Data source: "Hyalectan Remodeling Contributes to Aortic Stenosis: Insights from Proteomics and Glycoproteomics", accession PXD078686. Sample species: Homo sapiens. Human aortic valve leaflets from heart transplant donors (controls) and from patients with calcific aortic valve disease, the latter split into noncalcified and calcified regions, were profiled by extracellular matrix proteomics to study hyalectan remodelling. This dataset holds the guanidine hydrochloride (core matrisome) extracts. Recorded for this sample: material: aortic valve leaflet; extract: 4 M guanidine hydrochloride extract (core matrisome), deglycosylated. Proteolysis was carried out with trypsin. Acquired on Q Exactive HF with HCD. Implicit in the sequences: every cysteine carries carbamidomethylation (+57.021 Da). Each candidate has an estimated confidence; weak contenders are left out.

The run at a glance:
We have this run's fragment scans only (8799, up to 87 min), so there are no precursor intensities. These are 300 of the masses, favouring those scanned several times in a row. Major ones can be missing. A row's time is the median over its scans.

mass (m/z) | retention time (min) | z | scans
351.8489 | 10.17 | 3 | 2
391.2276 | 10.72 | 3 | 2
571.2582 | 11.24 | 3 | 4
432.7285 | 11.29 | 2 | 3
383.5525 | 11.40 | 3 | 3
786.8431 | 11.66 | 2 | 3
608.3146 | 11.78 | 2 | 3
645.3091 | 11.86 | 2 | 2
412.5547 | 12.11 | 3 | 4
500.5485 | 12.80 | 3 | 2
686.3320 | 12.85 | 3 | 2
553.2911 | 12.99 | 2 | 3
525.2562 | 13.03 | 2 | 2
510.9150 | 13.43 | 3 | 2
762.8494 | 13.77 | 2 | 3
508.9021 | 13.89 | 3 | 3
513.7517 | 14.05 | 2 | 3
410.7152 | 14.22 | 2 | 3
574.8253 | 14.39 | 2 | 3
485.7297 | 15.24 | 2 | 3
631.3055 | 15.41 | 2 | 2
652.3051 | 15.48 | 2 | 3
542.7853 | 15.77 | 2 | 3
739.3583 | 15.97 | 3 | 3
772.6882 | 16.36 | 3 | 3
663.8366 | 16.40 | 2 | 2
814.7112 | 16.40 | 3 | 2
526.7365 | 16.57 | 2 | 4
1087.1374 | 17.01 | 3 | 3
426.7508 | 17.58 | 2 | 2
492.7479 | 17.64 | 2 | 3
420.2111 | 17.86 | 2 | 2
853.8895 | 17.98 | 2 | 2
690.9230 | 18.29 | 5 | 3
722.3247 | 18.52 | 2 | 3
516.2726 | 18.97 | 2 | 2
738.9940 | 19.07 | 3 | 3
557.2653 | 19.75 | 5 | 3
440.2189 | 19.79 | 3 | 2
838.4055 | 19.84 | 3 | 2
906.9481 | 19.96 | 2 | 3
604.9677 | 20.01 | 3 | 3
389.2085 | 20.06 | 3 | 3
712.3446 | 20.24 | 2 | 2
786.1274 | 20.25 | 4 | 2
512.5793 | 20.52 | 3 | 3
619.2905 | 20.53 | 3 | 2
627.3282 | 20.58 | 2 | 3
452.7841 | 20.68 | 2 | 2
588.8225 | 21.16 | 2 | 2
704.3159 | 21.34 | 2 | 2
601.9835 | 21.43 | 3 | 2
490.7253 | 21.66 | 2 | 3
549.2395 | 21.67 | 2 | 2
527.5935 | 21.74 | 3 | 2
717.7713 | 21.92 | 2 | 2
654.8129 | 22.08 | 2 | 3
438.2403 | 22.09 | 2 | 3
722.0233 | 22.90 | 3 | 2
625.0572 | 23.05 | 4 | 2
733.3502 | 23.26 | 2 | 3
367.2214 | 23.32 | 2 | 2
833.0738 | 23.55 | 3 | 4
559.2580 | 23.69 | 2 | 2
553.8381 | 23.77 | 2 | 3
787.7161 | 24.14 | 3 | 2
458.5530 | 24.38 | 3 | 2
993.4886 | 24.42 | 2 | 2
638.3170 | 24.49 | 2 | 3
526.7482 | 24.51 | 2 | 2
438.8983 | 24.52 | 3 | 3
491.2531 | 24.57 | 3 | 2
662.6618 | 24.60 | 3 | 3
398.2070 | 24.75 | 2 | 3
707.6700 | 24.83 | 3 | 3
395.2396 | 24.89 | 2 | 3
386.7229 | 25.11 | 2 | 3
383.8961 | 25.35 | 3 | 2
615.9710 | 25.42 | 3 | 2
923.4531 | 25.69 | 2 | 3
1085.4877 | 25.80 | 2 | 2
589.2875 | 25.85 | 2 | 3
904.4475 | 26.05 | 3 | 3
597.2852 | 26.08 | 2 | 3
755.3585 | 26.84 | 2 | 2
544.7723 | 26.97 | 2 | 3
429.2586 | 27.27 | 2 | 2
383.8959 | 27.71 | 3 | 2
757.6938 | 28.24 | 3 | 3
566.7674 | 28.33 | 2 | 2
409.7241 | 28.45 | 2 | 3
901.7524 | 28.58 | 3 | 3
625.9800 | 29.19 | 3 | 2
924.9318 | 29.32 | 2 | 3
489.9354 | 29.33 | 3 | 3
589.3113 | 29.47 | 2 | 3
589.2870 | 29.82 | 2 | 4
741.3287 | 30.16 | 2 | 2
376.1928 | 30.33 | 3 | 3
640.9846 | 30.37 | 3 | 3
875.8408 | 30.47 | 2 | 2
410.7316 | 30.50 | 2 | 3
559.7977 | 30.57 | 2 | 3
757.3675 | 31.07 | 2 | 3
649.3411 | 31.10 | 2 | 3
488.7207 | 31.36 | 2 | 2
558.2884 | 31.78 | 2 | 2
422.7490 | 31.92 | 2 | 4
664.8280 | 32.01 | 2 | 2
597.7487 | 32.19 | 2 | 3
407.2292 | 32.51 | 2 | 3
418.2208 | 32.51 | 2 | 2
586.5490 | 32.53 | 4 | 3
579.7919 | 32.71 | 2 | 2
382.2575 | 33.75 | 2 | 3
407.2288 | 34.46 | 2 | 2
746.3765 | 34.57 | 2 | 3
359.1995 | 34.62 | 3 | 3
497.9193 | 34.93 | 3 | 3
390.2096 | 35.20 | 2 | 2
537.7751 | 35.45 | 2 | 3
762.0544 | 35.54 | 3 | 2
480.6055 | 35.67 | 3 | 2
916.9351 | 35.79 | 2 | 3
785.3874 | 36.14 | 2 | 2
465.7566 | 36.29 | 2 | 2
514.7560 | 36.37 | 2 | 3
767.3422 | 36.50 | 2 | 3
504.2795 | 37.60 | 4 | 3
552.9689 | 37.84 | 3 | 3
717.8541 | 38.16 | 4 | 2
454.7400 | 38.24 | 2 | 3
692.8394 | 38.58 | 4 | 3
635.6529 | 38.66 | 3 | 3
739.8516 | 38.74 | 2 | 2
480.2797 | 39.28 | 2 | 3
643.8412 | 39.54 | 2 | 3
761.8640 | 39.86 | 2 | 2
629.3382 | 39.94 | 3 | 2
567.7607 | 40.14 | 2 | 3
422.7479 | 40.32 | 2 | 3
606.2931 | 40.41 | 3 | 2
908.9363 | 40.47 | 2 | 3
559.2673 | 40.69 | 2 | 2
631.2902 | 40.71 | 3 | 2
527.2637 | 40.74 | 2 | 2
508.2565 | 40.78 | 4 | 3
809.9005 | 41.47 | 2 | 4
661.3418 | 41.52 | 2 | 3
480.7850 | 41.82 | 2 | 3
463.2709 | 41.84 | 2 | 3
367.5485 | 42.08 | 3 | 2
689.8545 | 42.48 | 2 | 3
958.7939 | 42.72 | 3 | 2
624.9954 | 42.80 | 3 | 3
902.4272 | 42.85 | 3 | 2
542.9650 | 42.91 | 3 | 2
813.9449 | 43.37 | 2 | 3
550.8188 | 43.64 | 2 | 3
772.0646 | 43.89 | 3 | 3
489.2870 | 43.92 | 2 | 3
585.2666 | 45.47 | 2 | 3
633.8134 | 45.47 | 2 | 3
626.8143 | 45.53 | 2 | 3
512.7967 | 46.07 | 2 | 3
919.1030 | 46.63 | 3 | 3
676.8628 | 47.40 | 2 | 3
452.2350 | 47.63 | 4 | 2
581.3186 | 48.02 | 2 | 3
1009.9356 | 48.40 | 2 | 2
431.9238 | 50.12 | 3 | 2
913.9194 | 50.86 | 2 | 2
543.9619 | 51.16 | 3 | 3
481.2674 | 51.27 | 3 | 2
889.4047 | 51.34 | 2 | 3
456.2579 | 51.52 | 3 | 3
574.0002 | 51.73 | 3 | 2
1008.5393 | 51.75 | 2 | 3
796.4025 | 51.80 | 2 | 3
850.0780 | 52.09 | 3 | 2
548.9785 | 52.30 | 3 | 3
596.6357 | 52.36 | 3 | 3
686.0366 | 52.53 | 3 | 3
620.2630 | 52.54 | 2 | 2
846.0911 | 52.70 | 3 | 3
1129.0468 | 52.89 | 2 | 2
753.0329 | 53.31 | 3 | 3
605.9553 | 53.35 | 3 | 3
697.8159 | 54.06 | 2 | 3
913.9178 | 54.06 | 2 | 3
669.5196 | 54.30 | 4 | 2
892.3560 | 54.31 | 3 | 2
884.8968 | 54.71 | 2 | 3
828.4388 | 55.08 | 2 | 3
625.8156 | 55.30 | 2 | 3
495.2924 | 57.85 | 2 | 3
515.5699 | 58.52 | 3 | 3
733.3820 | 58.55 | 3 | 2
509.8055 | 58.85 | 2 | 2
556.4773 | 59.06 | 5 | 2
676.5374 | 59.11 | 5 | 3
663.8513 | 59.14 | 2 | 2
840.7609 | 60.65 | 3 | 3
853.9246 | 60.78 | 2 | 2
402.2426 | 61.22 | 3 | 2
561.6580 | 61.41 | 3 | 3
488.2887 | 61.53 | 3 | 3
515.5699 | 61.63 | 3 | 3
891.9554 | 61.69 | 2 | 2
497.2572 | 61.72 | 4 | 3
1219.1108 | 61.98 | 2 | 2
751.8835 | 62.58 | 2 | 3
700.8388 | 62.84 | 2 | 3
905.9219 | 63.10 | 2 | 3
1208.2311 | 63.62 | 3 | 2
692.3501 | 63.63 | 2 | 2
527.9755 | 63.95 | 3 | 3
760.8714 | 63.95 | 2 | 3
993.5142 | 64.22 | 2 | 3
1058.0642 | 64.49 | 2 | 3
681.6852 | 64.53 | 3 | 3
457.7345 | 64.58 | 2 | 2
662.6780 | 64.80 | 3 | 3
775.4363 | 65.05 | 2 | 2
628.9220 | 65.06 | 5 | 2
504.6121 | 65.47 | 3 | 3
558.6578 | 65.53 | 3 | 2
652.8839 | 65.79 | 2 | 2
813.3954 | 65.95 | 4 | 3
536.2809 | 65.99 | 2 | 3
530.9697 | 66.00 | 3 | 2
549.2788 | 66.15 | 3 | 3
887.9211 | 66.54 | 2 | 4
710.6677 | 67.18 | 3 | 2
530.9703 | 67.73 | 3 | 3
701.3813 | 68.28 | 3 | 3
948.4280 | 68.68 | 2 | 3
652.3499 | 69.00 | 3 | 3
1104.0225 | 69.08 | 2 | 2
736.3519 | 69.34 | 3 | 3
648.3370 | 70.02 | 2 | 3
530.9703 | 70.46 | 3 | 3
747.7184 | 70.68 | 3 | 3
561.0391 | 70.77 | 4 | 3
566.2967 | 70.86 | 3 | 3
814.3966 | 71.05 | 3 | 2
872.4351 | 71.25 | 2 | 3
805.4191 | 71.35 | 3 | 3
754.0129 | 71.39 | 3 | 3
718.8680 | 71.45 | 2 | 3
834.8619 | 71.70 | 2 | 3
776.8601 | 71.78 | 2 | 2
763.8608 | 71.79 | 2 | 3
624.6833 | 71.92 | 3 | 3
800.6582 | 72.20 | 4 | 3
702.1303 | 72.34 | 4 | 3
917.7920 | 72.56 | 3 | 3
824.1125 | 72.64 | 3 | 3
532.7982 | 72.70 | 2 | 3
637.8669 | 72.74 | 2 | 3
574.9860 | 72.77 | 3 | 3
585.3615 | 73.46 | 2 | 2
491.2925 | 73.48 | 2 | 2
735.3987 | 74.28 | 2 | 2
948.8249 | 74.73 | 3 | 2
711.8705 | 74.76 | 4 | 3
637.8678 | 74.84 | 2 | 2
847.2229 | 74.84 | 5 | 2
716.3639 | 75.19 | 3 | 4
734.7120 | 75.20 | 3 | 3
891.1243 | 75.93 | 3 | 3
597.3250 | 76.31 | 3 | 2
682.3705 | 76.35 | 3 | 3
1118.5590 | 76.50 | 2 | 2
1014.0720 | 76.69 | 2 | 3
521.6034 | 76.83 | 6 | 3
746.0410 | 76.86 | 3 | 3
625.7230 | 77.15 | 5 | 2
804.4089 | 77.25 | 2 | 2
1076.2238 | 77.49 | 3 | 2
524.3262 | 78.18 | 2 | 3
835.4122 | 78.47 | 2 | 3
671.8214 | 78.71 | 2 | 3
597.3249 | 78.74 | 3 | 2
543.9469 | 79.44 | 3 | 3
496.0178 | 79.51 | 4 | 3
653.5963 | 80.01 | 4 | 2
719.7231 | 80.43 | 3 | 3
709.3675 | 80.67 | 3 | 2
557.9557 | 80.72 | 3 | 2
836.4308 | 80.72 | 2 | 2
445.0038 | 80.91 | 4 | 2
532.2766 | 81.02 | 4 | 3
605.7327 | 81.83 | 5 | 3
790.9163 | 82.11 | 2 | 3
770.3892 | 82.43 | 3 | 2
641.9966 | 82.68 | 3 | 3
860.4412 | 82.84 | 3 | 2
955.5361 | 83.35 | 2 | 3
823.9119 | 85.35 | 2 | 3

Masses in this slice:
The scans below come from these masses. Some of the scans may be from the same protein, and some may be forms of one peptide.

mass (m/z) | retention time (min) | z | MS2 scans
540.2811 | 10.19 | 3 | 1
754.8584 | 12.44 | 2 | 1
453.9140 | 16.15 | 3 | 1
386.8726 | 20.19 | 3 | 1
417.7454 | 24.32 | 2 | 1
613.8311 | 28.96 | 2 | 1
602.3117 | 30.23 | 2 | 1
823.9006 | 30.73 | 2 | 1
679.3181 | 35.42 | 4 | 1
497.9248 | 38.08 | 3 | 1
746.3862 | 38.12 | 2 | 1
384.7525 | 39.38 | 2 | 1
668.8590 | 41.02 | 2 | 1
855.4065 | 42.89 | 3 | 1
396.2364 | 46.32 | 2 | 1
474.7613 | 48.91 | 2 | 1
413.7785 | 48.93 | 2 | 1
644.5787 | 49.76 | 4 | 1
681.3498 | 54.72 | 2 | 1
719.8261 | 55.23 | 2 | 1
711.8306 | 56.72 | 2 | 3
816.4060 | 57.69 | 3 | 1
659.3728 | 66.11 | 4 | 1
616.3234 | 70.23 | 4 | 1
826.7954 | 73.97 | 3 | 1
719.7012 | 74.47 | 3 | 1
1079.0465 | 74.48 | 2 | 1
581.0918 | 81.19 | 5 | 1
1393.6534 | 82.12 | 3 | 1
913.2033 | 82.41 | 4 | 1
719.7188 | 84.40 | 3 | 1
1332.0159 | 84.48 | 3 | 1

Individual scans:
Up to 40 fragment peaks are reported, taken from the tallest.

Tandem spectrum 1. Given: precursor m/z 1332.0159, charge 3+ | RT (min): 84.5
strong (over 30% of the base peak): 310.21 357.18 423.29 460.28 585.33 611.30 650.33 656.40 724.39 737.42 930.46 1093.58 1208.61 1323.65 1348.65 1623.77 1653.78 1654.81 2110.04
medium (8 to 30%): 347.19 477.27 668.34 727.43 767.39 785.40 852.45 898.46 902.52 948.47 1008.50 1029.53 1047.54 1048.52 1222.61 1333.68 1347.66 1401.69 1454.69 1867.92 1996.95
Matched peaks:
- b3, 357.18
- y14, 1653.78
- y11, 1323.65
- y18, 2110.04
- y10, 1208.61
- y9, 1093.58
- b16-H2O, 1654.81
- y6, 737.42
- y4, 477.27
- b7, 785.40
- y16, 1867.92
- y7, 852.45
- b7-H2O, 767.39
- y12, 1454.69
- y17, 1996.95
ID: LDQIESVITATSANTQLVLETLAQMDDLQDFLSKDK
Match probability: 90%
Also possible: none found
Source protein: Inter-alpha-trypsin inhibitor heavy chain H2 (ITIH2, P19823)

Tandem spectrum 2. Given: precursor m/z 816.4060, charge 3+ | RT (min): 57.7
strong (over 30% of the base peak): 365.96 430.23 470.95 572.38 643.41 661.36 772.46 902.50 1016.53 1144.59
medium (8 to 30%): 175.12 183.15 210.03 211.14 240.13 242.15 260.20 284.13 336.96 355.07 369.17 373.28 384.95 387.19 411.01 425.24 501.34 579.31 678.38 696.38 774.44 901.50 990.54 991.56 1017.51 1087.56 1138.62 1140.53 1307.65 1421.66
Matched peaks:
- y12, 1144.59
- y7, 643.41
- y10, 1016.53
- y8, 772.46
- y6, 572.38
- b3, 387.19
- y11, 1087.56
- y9, 901.50
- y5, 501.34
- b2-H2O, 240.13
- b10, 1140.53
- y13, 1307.65
- b6, 696.38
- int(PI-CO), 183.15
- y3, 373.28
- b6-H2O, 678.38
- y2, 260.20
- int(PI), 211.14
- int(GAL), 242.15
- b5-H2O, 579.31
- b3-H2O, 369.17
- int(PIVD), 425.24
ID: EKEPIVDNTNYGADEEAAGALLK
Match probability: 99%
Also possible: none found
Source protein: Spectrin alpha chain, erythrocytic 1 (SPTA1, P02549)

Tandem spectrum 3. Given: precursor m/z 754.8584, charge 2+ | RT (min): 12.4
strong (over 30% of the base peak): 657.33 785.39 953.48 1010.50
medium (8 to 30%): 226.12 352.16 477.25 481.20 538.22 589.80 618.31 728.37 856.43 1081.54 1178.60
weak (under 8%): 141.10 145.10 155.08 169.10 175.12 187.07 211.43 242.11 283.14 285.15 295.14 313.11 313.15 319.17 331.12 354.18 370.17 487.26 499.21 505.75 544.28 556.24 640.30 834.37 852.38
Matched peaks:
- b11, 953.48
- b9, 785.39
- b8, 728.37
- int(GPA), 226.12
- y1, 175.12
ID: TLPQGGSSGPAHDER
Match probability: 45%
Also possible: ELEEETNAFNRR at M+1 (5%)
More than one peptide fits the precursor and some of the fragments.
Source protein: F-box only protein 38 (FBXO38, Q6PIJ6), if the peptide is right

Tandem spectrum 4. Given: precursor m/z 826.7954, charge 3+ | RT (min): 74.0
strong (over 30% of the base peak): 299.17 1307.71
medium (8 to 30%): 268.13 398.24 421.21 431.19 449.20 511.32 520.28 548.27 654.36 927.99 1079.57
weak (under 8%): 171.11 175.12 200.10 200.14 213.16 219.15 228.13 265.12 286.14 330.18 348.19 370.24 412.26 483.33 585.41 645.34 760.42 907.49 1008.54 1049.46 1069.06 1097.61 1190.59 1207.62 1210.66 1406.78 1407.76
Matched peaks:
- y12, 1307.71
- b3, 299.17
- y12(2+), 654.36
- int(PSTY), 449.20
- int(PSTYV), 548.27
- b4, 398.24
- b5, 511.32
- int(PST-H2O), 268.13
- y17(2+), 927.99
- int(AQVI), 412.26
- y13, 1406.78
- b2, 171.11
- int(QV), 228.13
- int(QV-CO), 200.14
- y5, 585.41
- y11, 1210.66
- int(VI), 213.16
- int(PST), 286.14
- a5, 483.33
- int(TY), 265.12
- y12-H2O(2+), 645.34
- y1, 175.12
- a4, 370.24
- int(AQ), 200.10
ID: VAQVIIPSTYVPGTTNHDIALLR
Match probability: 90%
Also possible: none found
Source protein: Coagulation factor VII (F7, P08709)

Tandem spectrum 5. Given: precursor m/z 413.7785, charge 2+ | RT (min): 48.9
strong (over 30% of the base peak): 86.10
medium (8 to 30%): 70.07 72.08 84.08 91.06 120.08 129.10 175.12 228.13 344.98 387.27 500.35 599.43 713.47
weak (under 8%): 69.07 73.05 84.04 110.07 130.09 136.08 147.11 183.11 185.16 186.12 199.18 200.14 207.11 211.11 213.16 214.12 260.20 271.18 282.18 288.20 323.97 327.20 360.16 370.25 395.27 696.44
Matched peaks:
- L/I immonium, 86.10
- y3, 387.27
- b2, 228.13
- y4, 500.35
- y5, 599.43
- y6, 713.47
- y1, 175.12
- V immonium, 72.08
- b2-NH3, 211.11
- y2-NH3, 271.18
- int(NV-CO), 186.12
- b3, 327.20
- int(VI), 213.16
- a2, 200.14
- int(VI-CO), 185.16
- y2, 288.20
- y6-NH3, 696.44
- int(NV), 214.12
- y3-NH3, 370.25
ID: INVIVLR
Match probability: 95%
Also possible: none found
Source protein: Extracellular matrix protein 2 (ECM2, O94769) (or a close relative)

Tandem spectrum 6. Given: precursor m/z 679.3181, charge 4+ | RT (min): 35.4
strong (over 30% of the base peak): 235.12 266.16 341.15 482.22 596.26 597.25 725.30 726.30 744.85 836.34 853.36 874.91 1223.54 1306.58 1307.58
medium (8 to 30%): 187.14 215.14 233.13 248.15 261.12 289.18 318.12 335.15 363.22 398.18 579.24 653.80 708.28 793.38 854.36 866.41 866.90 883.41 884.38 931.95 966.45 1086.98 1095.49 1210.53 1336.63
Matched peaks:
- y5, 725.30
- int(HK), 266.16
- y4, 596.26
- y3, 482.22
- int(PGAD), 341.15
- int(PH), 235.12
- y11+i, 1307.58
- y11, 1306.58
- y6-NH3, 836.34
- y6, 853.36
- y2, 335.15
- y7, 966.45
- y11(2+), 653.80
- b3, 398.18
- y15(2+), 866.90
- b2, 261.12
- int(PHK), 363.22
- a2, 233.13
- y5-NH3, 708.28
- b21(3+), 793.38
- y2-NH3, 318.12
- y4-NH3, 579.24
ID: YPHKPEIN(+0.98)STTHPGADLQENFCR at M+2
Match probability: 80%
Also possible: YPHKPEINSTTHPGADLQENFCR at M+3 (10%)
The extra dalton could be deamidation or an isotope peak.
Source protein: Prothrombin (F2, P00734)

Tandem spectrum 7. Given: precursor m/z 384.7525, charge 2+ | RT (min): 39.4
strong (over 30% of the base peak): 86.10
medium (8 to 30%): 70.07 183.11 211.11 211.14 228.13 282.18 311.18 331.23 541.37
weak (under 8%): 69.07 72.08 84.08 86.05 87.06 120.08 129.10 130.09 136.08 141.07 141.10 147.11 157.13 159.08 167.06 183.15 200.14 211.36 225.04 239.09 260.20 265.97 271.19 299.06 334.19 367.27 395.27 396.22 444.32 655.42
Matched peaks:
- L/I immonium, 86.10
- y5, 541.37
- int(PLA), 282.18
- y3, 331.23
- b2-NH3, 211.11
- int(PL), 211.14
- b2, 228.13
- P immonium, 70.07
- int(PL-CO), 183.15
- y1, 147.11
- y5(2+), 271.19
- y2, 260.20
- y1-H2O, 129.10
- y6, 655.42
- int(PLAL), 395.27
- a2, 200.14
- y4, 444.32
- K-NH3 immonium, 84.08
- int(NPLA), 396.22
- y1-NH3, 130.09
- N immonium, 87.06
ID: INPLALK
Match probability: 99%
Also possible: none found
Source protein: Apolipoprotein B-100 (APOB, P04114)

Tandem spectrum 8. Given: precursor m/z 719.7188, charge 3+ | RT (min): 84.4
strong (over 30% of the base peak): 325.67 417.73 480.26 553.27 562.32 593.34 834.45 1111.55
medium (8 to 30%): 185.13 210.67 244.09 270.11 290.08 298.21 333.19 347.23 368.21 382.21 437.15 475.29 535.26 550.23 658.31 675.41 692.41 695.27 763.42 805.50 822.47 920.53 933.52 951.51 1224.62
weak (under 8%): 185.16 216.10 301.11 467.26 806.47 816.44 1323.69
Matched peaks:
- b5, 553.27
- b8, 834.45
- b6(2+), 325.67
- y5, 562.32
- b8(2+), 417.73
- y9, 1111.55
- b9, 933.52
- b7(2+), 382.21
- y7, 822.47
- y8, 951.51
- y10, 1224.62
- y6, 675.41
- int(LA), 185.13
- int(CEF), 437.15
- b5-H2O, 535.26
- int(CE), 290.08
- y3, 347.23
- b7, 763.42
- y4, 475.29
- int(LCEF), 550.23
- int(TN), 216.10
- b9(2+), 467.26
- y11, 1323.69
- b8-H2O, 816.44
ID: HSITNPLAVLCEFISQSIK
Match probability: 99%
Also possible: none found
Source protein: Apolipoprotein B-100 (APOB, P04114)

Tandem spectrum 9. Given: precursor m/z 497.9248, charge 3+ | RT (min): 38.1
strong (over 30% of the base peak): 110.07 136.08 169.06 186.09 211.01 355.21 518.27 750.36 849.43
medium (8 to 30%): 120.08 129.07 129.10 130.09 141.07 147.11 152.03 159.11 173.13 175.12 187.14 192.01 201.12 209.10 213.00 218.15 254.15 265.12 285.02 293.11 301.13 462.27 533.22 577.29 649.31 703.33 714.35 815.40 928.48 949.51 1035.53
Matched peaks:
- Y immonium, 136.08
- y6, 750.36
- b2-NH3, 169.06
- y7, 849.43
- b2, 186.09
- H immonium, 110.07
- y3, 355.21
- y4, 518.27
- y1-H2O, 129.10
- y5, 649.31
- y2-NH3, 201.12
- y9, 1035.53
- int(HA), 209.10
- y1, 147.11
- y2, 218.15
- int(TMYH), 533.22
- y1-NH3, 130.09
ID: GQGTLSVVTMYHAK
Match probability: 99%
Also possible: none found
Source protein: Complement C3 (C3, P01024)

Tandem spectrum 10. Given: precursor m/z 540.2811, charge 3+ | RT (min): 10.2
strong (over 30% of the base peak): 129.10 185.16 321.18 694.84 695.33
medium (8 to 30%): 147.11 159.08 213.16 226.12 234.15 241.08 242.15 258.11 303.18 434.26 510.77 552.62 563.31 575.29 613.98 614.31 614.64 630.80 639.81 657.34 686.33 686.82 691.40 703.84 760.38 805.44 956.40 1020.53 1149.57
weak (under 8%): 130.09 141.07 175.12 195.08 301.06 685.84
Matched peaks:
- a2, 185.16
- y12-NH3(2+), 695.33
- y1-H2O, 129.10
- y12-H2O(2+), 694.84
- y3, 321.18
- y12(2+), 703.84
- y1, 147.11
- b2, 213.16
- y2, 234.15
- y9(2+), 510.77
- y4, 434.26
- y13(2+), 760.38
- int(QE), 258.11
- y11(2+), 639.81
- b6, 686.33
- y10, 1149.57
- y7, 805.44
- y9, 1020.53
- y5, 563.31
- y10(2+), 575.29
- y11-H2O(2+), 630.80
- int(LQ), 242.15
- y6, 691.40
- y1-NH3, 130.09
ID: VLQEESQNKEISSK
Match probability: 99%
Also possible: none found
Source protein: Spectrin alpha chain, erythrocytic 1 (SPTA1, P02549)

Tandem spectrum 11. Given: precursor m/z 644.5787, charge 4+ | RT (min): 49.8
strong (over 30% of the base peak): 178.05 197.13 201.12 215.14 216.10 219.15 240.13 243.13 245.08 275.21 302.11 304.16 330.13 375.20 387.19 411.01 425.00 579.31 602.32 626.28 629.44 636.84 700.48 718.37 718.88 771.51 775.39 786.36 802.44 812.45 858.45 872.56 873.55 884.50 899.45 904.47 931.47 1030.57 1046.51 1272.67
Against scan 2, this peptide measures about 128.09 Da heavier. The peaks in common include scan 2's b3. Moved by the same mass: that scan's y5 to 629.44 (y6 here), y6 to 700.48 (y7 here), y7 to 771.51 (y8 here), y12 to 1272.67 (y13 here).
Matched peaks:
- y7, 700.48
- y13(2+), 636.84
- y8, 771.51
- y6, 629.44
- y14(2+)+i, 718.88
- b2-H2O, 240.13
- y14(2+), 718.37
- b5-H2O, 579.31
- b3, 387.19
- y13, 1272.67
- y2, 275.21
- int(EEA), 330.13
- y15(2+), 775.39
ID: EKEPIVDNTNYGADEEAAGALLKK
Match probability: 90%
Also possible: none found
Source protein: Spectrin alpha chain, erythrocytic 1 (SPTA1, P02549)

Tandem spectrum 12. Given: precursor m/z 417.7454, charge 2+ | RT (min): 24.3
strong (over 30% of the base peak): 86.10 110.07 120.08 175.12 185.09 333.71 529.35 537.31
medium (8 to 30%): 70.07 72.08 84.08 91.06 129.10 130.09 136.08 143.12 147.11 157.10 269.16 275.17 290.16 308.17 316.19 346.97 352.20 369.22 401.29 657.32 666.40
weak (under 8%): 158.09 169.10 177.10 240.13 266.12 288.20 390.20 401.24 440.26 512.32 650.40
Matched peaks:
- L/I immonium, 86.10
- y5, 537.31
- b2, 185.09
- y1, 175.12
- P immonium, 70.07
- a2, 157.10
- y3, 369.22
- y5(2+), 269.16
- y3-NH3, 352.20
- y6, 650.40
- y4, 440.26
- y1-NH3, 158.09
ID: SPLPAPPR
Match probability: 99%
Also possible: none found
Source protein: Extracellular matrix protein 2 (ECM2, O94769) (or a close relative)

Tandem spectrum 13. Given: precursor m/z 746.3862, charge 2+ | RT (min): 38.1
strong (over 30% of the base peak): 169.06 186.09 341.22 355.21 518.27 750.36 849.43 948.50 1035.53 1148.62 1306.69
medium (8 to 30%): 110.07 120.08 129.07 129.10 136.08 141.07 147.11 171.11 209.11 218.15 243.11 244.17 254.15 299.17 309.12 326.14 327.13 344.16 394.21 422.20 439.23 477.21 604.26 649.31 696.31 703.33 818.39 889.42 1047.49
Same neutral mass as scan 9, in a different charge state and at about the same time. Shared peaks include scan 9's y1, y2, y3, y4, y5, y6, y7 and y9.
Matched peaks:
- y9, 1035.53
- y7, 849.43
- y3, 355.21
- b2, 186.09
- y6, 750.36
- y4, 518.27
- y8, 948.50
- y10, 1148.62
- y12, 1306.69
- b2-NH3, 169.06
- H immonium, 110.07
- y1-H2O, 129.10
- y5, 649.31
- b3, 243.11
- b4-H2O, 326.14
- int(HA), 209.11
- y2, 218.15
- b4, 344.16
- Y immonium, 136.08
- b5-H2O, 439.23
- y1, 147.11
- b4-NH3, 327.13
ID: GQGTLSVVTMYHAK
Match probability: 99%
Also possible: none found
Source protein: Complement C3 (C3, P01024)

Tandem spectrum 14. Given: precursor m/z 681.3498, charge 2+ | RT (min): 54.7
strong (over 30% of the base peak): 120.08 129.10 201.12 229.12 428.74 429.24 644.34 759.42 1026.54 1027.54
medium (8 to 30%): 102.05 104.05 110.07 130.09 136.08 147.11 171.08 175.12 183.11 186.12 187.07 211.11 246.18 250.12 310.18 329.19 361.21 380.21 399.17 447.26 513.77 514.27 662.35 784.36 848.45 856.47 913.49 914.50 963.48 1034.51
Matched peaks:
- a2, 201.12
- b2, 229.12
- y1-H2O, 129.10
- y5-H2O, 644.34
- y9, 1034.51
- y1, 147.11
- b3-H2O, 310.18
- y8, 963.48
- a1, 102.05
- y2, 246.18
- y3, 361.21
- y5, 662.35
- y1-NH3, 130.09
- b2-H2O, 211.11
- y7, 848.45
ID: EVVADSVW(+15.99)VDVK
Match probability: 75%
Also possible: none found
Source protein: Complement C3 (C3, P01024), if the peptide is right

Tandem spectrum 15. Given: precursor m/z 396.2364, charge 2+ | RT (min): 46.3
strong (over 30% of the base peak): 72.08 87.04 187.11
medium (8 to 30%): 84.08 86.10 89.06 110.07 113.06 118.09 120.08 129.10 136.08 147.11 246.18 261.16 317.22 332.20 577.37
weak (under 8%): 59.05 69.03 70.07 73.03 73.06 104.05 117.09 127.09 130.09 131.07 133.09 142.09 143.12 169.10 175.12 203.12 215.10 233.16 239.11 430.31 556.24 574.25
Matched peaks:
- V immonium, 72.08
- a2, 187.11
- L/I immonium, 86.10
- F immonium, 120.08
- int(FIA), 332.20
- y5, 577.37
- y1, 147.11
- y1-H2O, 129.10
- int(FI), 261.16
- y3, 317.22
- K-NH3 immonium, 84.08
- y2, 246.18
- int(FI-CO), 233.16
- b2, 215.10
- y4, 430.31
- y1-NH3, 130.09
ID: DVFIAVK
Match probability: 99%
Also possible: none found
Source protein: Beta-1,3-N-acetylglucosaminyltransferase lunatic fringe (LFNG, Q8NES3) (or a close relative)

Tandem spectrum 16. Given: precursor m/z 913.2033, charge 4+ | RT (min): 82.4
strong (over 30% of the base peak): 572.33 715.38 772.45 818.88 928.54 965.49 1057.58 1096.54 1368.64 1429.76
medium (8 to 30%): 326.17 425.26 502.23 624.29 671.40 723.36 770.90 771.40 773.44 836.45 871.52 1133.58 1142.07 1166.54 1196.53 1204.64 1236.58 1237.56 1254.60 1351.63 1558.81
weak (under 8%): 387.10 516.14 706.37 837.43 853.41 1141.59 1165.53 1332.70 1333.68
Matched peaks:
- y13, 1429.76
- y8, 928.54
- y6, 772.45
- b13, 1368.64
- y13(2+), 715.38
- y9, 1057.58
- b9, 965.49
- y4, 572.33
- b10, 1096.54
- y10, 1204.64
- y14, 1558.81
- b8, 836.45
- b7, 723.36
- b6, 624.29
- int(PLD), 326.17
- b12-H2O, 1236.58
- b12, 1254.60
- int(PGAFE), 502.23
- y5, 671.40
- y14-NH3(2+), 771.40
- y3, 425.26
- y14-H2O(2+), 770.90
- b11-NH3, 1166.54
- y7, 871.52
- b12-NH3, 1237.56
- b13-NH3, 1351.63
- y13-H2O(2+), 706.37
- y21(2+), 1141.59
- y12, 1332.70
ID: GMNALHVLEMSANPLDNNGIEPGAFEGVTVFHIR
Match probability: 99%
Also possible: none found
Source protein: Asporin (ASPN, Q9BXN1)

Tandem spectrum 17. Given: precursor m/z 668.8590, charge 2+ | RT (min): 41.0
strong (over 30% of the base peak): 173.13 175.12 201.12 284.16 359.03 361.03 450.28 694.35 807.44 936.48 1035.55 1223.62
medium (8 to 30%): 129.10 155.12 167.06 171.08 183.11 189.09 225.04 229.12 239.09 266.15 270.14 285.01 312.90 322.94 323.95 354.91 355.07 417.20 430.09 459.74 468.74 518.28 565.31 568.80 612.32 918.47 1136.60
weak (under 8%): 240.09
Matched peaks:
- y7, 936.48
- y6, 807.44
- b3-H2O, 284.16
- a2, 173.13
- y5, 694.35
- y8, 1035.55
- b2, 201.12
- y1, 175.12
- y3, 450.28
- y10, 1223.62
- y9, 1136.60
- y4, 565.31
- y7-H2O, 918.47
- b2-H2O, 183.11
- y10(2+), 612.32
- y8(2+), 518.28
- int(ST), 189.09
- int(ST-H2O), 171.08
- int(VE), 229.12
- y7(2+), 468.74
- int(STVE), 417.20
- y9(2+), 568.80
- y7-H2O(2+), 459.74
ID: ISTVELEDFKR
Match probability: 99%
Also possible: none found
Source protein: Asporin (ASPN, Q9BXN1)

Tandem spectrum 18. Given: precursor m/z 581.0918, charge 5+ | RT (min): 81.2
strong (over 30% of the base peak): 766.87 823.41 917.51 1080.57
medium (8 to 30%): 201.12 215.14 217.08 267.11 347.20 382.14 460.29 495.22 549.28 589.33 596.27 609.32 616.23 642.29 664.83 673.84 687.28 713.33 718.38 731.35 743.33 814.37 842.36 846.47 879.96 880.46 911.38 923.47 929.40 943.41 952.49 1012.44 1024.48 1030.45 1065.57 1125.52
Matched peaks:
- y13(2+), 766.87
- y14(2+), 823.41
- y8, 917.51
- y9, 1080.57
- y12(2+), 731.35
- y11(2+), 673.84
- y6, 718.38
- y7, 846.47
- y10(2+), 609.32
- y4, 460.29
- y3, 347.20
- b2, 215.14
- y5, 589.33
- b10-H2O, 1125.52
- int(SL), 201.12
- int(EH), 267.11
- y16(2+), 923.47
- y15(2+)+i, 880.46
- y14(3+), 549.28
- int(TD), 217.08
- y11-H2O(2+), 664.83
- int(DLEH), 495.22
- int(DEH), 382.14
- y15(2+), 879.96
ID: ITDLEHFAESLIADEHYAKEEIATR
Match probability: 99%
Also possible: none found
Source protein: Spectrin alpha chain, erythrocytic 1 (SPTA1, P02549)

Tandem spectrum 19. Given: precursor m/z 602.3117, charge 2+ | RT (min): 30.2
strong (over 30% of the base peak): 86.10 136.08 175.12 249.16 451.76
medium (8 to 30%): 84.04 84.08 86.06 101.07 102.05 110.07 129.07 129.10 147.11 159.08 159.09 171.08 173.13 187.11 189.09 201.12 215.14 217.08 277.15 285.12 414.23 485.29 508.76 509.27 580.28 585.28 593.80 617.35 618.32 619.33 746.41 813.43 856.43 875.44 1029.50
Matched peaks:
- L/I immonium, 86.10
- y1, 175.12
- y7(2+), 451.76
- W immonium, 159.09
- E-H2O immonium, 84.04
- E immonium, 102.05
- y6, 746.41
- y8(2+), 509.27
- precursor-NH3(2+), 593.80
- b8, 1029.50
- b6, 813.43
ID: WDRELISER
Match probability: 99%
Also possible: none found
Source protein: Hemopexin (HPX, P02790)

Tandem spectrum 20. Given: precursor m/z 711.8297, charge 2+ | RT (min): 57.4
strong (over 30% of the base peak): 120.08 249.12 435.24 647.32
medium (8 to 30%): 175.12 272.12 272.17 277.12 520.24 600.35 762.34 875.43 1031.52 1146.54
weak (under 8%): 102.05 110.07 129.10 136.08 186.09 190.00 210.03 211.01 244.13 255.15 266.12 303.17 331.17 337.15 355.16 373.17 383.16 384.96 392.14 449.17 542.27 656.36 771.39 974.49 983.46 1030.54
Matched peaks:
- y5, 647.32
- F immonium, 120.08
- y3, 435.24
- a2, 249.12
- y7, 875.43
- y10, 1146.54
- b2, 277.12
- y9, 1031.52
- y6, 762.34
- int(DGV), 272.12
- y1, 175.12
- y2, 272.17
- b4, 449.17
- b3, 392.14
- Y immonium, 136.08
- E immonium, 102.05
- y2-NH3, 255.15
- y8, 974.49
ID: FEDGVLDPDYPR
Match probability: 99%
Also possible: none found
Source protein: Vitronectin (VTN, P04004)

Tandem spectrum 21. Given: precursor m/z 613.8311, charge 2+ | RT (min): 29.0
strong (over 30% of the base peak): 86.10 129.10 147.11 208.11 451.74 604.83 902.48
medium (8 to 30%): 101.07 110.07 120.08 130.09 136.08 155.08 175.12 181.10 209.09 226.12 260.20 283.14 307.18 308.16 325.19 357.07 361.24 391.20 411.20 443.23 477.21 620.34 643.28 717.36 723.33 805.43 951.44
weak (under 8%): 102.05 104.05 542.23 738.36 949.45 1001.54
Matched peaks:
- y1-H2O, 129.10
- y8(2+), 451.74
- y8, 902.48
- L/I immonium, 86.10
- precursor-H2O(2+), 604.83
- y1, 147.11
- b2-H2O, 208.11
- y7, 805.43
- y1-NH3, 130.09
- b2-NH3, 209.09
- b3, 325.19
- b3-NH3, 308.16
- b3-H2O, 307.18
- int(PGQ), 283.14
- a1, 101.07
- int(PG), 155.08
- b7-H2O, 717.36
- y2, 260.20
- int(PGQQ), 411.20
- y8-NH3(2+), 443.23
- y3, 361.24
- b2, 226.12
- y5, 620.34
- int(PGQQMT), 643.28
- M immonium, 104.05
- b9-H2O, 949.45
- y9, 1001.54
ID: QPVPGQQMTLK
Match probability: 99%
Also possible: none found
Source protein: Complement C3 (C3, P01024)

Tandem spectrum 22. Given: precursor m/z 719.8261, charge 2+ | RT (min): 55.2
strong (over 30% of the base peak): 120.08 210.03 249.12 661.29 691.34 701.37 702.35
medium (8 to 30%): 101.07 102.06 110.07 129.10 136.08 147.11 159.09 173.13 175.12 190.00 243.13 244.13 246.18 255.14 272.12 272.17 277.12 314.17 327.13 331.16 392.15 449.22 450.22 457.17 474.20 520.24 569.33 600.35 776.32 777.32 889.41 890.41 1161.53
Matched peaks:
- F immonium, 120.08
- a2, 249.12
- y2, 272.17
- b2, 277.12
- Y immonium, 136.08
- y1, 175.12
- int(DGV), 272.12
- y2-NH3, 255.14
- b3, 392.15
- E immonium, 102.06
ID: FEDGVLDP(+15.99)DYPR
Match probability: 35%
Also possible: none found
Source protein: Vitronectin (VTN, P04004), if the peptide is right

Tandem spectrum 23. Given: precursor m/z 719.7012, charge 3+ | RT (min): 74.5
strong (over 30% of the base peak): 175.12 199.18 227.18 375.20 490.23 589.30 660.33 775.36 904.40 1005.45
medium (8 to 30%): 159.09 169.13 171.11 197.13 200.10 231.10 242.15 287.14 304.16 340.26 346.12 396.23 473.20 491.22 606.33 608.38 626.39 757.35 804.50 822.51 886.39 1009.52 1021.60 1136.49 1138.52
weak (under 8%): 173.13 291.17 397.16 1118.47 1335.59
Matched peaks:
- y3, 375.20
- y4, 490.23
- y9, 1005.45
- y7, 775.36
- y6, 660.33
- y5, 589.30
- y8, 904.40
- b2, 227.18
- a2, 199.18
- y1, 175.12
- y10, 1136.49
- b6, 626.39
- int(AQ), 200.10
- int(PVAQ), 396.23
- int(PV-CO), 169.13
- b8, 822.51
- b6-H2O, 608.38
- int(PV), 197.13
- int(LQ), 242.15
- y2, 304.16
- int(TE), 231.10
- y4-NH3, 473.20
- int(VA), 171.11
- int(TED), 346.12
- y7-H2O, 757.35
- y8-H2O, 886.39
- y2-NH3, 287.14
- b10, 1021.60
- b8-H2O, 804.50
- b3, 340.26
- y12, 1335.59
- y10-H2O, 1118.47
ID: ILLQGTPVAQMTEDAVDAER
Match probability: 99%
Also possible: none found
Source protein: Complement C3 (C3, P01024)

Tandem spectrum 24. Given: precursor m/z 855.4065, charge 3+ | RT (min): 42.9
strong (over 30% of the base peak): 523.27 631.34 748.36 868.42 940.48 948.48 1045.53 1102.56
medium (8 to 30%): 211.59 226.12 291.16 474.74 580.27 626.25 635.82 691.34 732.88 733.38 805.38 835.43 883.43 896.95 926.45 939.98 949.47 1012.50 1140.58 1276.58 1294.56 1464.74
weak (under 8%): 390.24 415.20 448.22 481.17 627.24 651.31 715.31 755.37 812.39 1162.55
Matched peaks: no ion series assigned
ID: no confident match

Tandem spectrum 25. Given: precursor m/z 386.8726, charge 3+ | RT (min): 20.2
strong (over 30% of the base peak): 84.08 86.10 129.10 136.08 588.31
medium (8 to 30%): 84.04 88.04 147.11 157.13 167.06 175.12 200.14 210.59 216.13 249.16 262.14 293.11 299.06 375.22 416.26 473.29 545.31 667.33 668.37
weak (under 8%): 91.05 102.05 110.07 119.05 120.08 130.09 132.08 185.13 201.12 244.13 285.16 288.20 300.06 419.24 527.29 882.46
Matched peaks:
- Y immonium, 136.08
- L/I immonium, 86.10
- y1-H2O, 129.10
- K-NH3 immonium, 84.08
- y2, 262.14
- a2, 249.16
- y1, 147.11
- y5, 667.33
- y3, 375.22
- D immonium, 88.04
- int(SK), 216.13
- E-H2O immonium, 84.04
- int(YE), 293.11
- y1-NH3, 130.09
- E immonium, 102.05
- y2-H2O, 244.13
- int(IS), 201.12
- y7, 882.46
ID: YISKYELDK
Match probability: 99%
Also possible: none found
Source protein: Complement C3 (C3, P01024)

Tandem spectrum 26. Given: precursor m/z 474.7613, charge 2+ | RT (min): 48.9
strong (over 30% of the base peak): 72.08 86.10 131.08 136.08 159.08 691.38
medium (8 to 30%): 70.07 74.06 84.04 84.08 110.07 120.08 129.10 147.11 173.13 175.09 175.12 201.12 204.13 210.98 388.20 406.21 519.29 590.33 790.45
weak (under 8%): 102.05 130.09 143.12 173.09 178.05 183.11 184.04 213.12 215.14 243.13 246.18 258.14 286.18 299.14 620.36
Matched peaks:
- V immonium, 72.08
- L/I immonium, 86.10
- K-NH3 immonium, 84.08
- y3, 406.21
- y1-H2O, 129.10
- y4, 519.29
- y3-H2O, 388.20
- Q-NH3 immonium, 84.04
- y1, 147.11
- a1, 74.06
- b2, 215.14
- y1-NH3, 130.09
- y2, 246.18
ID: TISQLCVK
Match probability: 99%
Also possible: none found
Source protein: Activin receptor type-1C (ACVR1C, Q8NER5)

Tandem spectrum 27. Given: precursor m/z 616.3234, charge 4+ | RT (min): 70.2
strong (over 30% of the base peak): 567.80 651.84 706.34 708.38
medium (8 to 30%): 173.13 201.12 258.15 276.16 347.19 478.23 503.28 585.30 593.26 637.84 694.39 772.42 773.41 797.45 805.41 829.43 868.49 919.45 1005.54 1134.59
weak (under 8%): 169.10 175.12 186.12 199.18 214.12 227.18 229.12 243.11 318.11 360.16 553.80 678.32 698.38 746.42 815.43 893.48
Matched peaks:
- b12(2+), 651.84
- b10(2+), 567.80
- y6, 706.34
- b13(2+), 708.38
- b10, 1134.59
- y5, 593.26
- b8, 868.49
- b9(2+), 503.28
- y8, 919.45
- b15(2+), 829.43
- b14(2+), 772.42
- y4, 478.23
- b9, 1005.54
- y2-H2O, 258.15
- y3, 347.19
- y7, 805.41
- int(LD-CO), 201.12
- y2, 276.16
- b5, 585.30
- b7, 797.45
- int(NV-CO), 186.12
- int(PA), 169.10
- b6, 698.38
- int(QN), 243.11
- int(LDM), 360.16
- int(DMA), 318.11
- int(LD), 229.12
- int(NV), 214.12
ID: RLEGELVAHEPAIQNVLDMAEK
Match probability: 99%
Also possible: none found
Source protein: Spectrin alpha chain, erythrocytic 1 (SPTA1, P02549)

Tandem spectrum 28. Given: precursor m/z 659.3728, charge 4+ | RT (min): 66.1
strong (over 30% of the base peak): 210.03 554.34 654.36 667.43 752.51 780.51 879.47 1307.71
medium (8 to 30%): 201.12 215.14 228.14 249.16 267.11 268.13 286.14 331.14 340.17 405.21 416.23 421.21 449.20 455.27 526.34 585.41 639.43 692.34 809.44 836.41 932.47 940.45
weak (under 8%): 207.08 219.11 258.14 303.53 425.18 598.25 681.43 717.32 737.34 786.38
Against scan 4, the neutral mass is about 156.10 Da heavier. Recurring here: that scan's y5, y12 and y12(2+). Moved by the same mass: that scan's b3 to 455.27 (b4 here), b4 to 554.34 (b5 here), b5 to 667.43 (b6 here).
Matched peaks:
- y12, 1307.71
- y12(2+), 654.36
- b6, 667.43
- b5, 554.34
- b7, 780.51
- a7, 752.51
- y16(2+), 879.47
- int(PST-H2O), 268.13
- b4, 455.27
- int(PSTY), 449.20
- a5, 526.34
- a6, 639.43
- int(QV), 228.14
- y5, 585.41
- int(PST), 286.14
ID: RVAQVIIPSTYVPGTTNHDIALLR
Match probability: 90%
Also possible: none found
Source protein: Coagulation factor VII (F7, P08709)

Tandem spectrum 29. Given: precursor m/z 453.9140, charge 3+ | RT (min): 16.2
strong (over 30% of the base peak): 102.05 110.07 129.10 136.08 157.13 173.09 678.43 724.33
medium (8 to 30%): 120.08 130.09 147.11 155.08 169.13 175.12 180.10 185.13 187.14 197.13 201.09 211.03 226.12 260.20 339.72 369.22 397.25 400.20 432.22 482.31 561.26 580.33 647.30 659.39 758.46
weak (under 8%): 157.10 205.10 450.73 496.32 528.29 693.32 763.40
Matched peaks:
- y1-H2O, 129.10
- a2, 173.09
- H immonium, 110.07
- Y immonium, 136.08
- E immonium, 102.05
- y1, 147.11
- b2, 201.09
- y2, 260.20
- y10(2+), 580.33
- y1-NH3, 130.09
- y5, 659.39
- y3, 397.25
- y6, 758.46
- y4, 496.32
ID: AETGDKVYVHLK
Match probability: 99%
Also possible: none found
Source protein: Ceruloplasmin (CP, P00450)

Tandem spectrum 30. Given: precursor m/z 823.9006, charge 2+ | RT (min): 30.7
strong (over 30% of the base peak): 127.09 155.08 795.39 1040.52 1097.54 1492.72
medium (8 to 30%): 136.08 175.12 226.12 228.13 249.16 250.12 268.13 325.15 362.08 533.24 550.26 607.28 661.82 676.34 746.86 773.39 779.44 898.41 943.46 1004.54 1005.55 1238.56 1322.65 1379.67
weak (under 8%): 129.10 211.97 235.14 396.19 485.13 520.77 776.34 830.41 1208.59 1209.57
Matched peaks:
- y15, 1492.72
- a2, 127.09
- b2, 155.08
- y11, 1097.54
- y10, 1040.52
- y16(2+), 795.39
- y14, 1379.67
- y15(2+), 746.86
- y9, 943.46
- int(PQ), 226.12
- y13(2+), 661.82
- b7, 607.28
- b6, 550.26
- y1, 175.12
- y13, 1322.65
- y7, 773.39
- b6-NH3, 533.24
- b3, 268.13
- b3-H2O, 250.12
- b4, 325.15
- y6, 676.34
- y10(2+), 520.77
- y8, 830.41
- int(P(+15.99)GPQ), 396.19
ID: GPP(+15.99)GPQGPP(+15.99)GPP(+15.99)GPSFR
Match probability: 70%
Also possible: none found
Source protein: Collagen alpha-1(XVIII) chain (COL18A1, P39060), if the peptide is right

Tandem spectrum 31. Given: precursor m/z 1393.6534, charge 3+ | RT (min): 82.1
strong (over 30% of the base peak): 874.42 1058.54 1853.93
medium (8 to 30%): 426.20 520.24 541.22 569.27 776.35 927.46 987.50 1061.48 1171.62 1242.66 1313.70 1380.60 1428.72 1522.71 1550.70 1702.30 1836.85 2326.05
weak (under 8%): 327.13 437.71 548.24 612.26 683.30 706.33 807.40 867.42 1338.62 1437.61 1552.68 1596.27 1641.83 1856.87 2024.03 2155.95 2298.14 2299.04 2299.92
Matched peaks:
- y8, 874.42
- y18, 1853.93
- y10, 1058.54
- y9, 987.50
- y14, 1428.72
- y11, 1171.62
- y13, 1313.70
- y18(2+), 927.46
- y12, 1242.66
- int(PDNVD), 541.22
- y5, 569.27
- a5, 520.24
- b7, 776.35
- int(PDNV), 426.20
- b5, 548.24
- int(PDN), 327.13
- y16, 1641.83
- y6, 706.33
- y8(2+), 437.71
- y20, 2024.03
- int(PDNVDA), 612.26
ID: FEDGVLDPDYPRN(+0.98)ISDGFDGIPDNVDAALALPAHSYSGR at M+2
Match probability: 65%
Also possible: FEDGVLDPDYPRNISDGFDGIPDNVDAALALPAHSYSGR at M+3 (25%)
The extra dalton could be deamidation or an isotope peak.
Source protein: Vitronectin (VTN, P04004)

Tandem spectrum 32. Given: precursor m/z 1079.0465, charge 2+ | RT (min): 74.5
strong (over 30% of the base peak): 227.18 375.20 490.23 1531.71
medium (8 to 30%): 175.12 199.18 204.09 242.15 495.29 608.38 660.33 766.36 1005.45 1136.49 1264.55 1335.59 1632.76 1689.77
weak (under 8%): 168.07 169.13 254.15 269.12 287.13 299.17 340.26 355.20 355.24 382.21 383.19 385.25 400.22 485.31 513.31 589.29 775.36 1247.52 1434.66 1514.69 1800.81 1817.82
Same neutral mass as scan 23, in a different charge state and at about the same time. Recurring here: scan 23's y3, y4, y5, y6, y7, y9, y10 and y12.
Matched peaks:
- y14, 1531.71
- y3, 375.20
- y4, 490.23
- b2, 227.18
- y16, 1689.77
- y12, 1335.59
- y6, 660.33
- a2, 199.18
- y9, 1005.45
- y10, 1136.49
- int(LQ), 242.15
- y1, 175.12
- y11, 1264.55
- y14(2+), 766.36
- y15, 1632.76
- b6-H2O, 608.38
- y7, 775.36
- y11-NH3, 1247.52
- int(LQGT), 400.22
- int(LQG), 299.17
- b3, 340.26
- y13, 1434.66
- y5, 589.29
- y17-NH3, 1800.81
- y2-NH3, 287.13
- y14-NH3, 1514.69
- y17, 1817.82
- int(GTPV), 355.20
ID: ILLQGTPVAQMTEDAVDAER
Match probability: 99%
Also possible: none found
Source protein: Complement C3 (C3, P01024)

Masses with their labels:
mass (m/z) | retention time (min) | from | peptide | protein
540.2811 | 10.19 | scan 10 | VLQEESQNKEISSK | SPTA1
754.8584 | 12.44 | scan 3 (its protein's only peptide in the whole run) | TLPQGGSSGPAHDER (only a guess) | FBXO38, if the peptide is right (rests on one peptide)
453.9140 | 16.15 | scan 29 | AETGDKVYVHLK | CP
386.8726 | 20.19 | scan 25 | YISKYELDK | C3
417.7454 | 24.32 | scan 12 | SPLPAPPR | ECM2 (or a close relative)
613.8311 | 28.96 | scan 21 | QPVPGQQMTLK | C3
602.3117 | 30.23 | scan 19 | WDRELISER | HPX
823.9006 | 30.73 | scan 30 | GPP(+15.99)GPQGPP(+15.99)GPP(+15.99)GPSFR (uncertain) | COL18A1, if the peptide is right
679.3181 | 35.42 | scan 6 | YPHKPEIN(+0.98)STTHPGADLQENFCR at M+2 (uncertain) | F2
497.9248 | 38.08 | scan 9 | GQGTLSVVTMYHAK | C3
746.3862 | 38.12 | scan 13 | GQGTLSVVTMYHAK | C3
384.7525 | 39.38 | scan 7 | INPLALK | APOB
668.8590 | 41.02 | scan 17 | ISTVELEDFKR | ASPN
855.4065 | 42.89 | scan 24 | unknown | -
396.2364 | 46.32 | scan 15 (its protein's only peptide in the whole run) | DVFIAVK | LFNG (or a close relative) (rests on one peptide)
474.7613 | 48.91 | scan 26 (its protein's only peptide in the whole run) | TISQLCVK | ACVR1C (rests on one peptide)
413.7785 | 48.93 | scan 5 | INVIVLR | ECM2 (or a close relative)
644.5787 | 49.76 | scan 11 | EKEPIVDNTNYGADEEAAGALLKK | SPTA1
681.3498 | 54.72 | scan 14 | EVVADSVW(+15.99)VDVK (uncertain) | C3, if the peptide is right
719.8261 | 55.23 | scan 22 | FEDGVLDP(+15.99)DYPR (only a guess) | VTN, if the peptide is right
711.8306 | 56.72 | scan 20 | FEDGVLDPDYPR | VTN
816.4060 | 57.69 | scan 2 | EKEPIVDNTNYGADEEAAGALLK | SPTA1
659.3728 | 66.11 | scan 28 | RVAQVIIPSTYVPGTTNHDIALLR | F7
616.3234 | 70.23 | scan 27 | RLEGELVAHEPAIQNVLDMAEK | SPTA1
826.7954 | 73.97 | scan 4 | VAQVIIPSTYVPGTTNHDIALLR | F7
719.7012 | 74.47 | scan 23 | ILLQGTPVAQMTEDAVDAER | C3
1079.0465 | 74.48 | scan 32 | ILLQGTPVAQMTEDAVDAER | C3
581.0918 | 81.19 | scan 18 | ITDLEHFAESLIADEHYAKEEIATR | SPTA1
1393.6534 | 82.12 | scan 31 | FEDGVLDPDYPRN(+0.98)ISDGFDGIPDNVDAALALPAHSYSGR at M+2 (uncertain) | VTN
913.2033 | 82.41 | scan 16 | GMNALHVLEMSANPLDNNGIEPGAFEGVTVFHIR | ASPN
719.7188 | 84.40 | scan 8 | HSITNPLAVLCEFISQSIK | APOB
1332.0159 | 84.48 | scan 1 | LDQIESVITATSANTQLVLETLAQMDDLQDFLSKDK | ITIH2

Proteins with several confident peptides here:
- Scans 2, 10, 11, 18 and 27: 5 peptides of Spectrin alpha chain, erythrocytic 1 (SPTA1, P02549). These scans cover residues 917-940, 1450-1474, 1757-1778 and 1889-1902 of its 2419 residues.
- Scans 4 and 28: 2 peptides of Coagulation factor VII (F7, P08709). These scans cover residues 284-307 of its 466 residues.
- Scans 5 and 12: 2 peptides of Extracellular matrix protein 2 (ECM2, O94769). These scans cover residues 304-311 and 511-517 of its 699 residues. Each could also come from a close relative.
- Scans 7 and 8: 2 peptides of Apolipoprotein B-100 (APOB, P04114). These scans cover residues 2819-2825 and 3184-3202 of its 4563 residues.
- Scans 9, 13, 21, 23, 25 and 32: 4 peptides of Complement C3 (C3, P01024). These scans cover residues 574-584, 980-999, 1338-1351 and 1428-1436 of its 1663 residues. Scan 14 may belong here too.
- Scans 16 and 17: 2 peptides of Asporin (ASPN, Q9BXN1). These scans cover residues 193-226 and 253-263 of its 380 residues.
- Scans 20 and 31: 2 peptides of Vitronectin (VTN, P04004). These scans cover residues 230-268 of its 478 residues. Scan 22 may belong here too.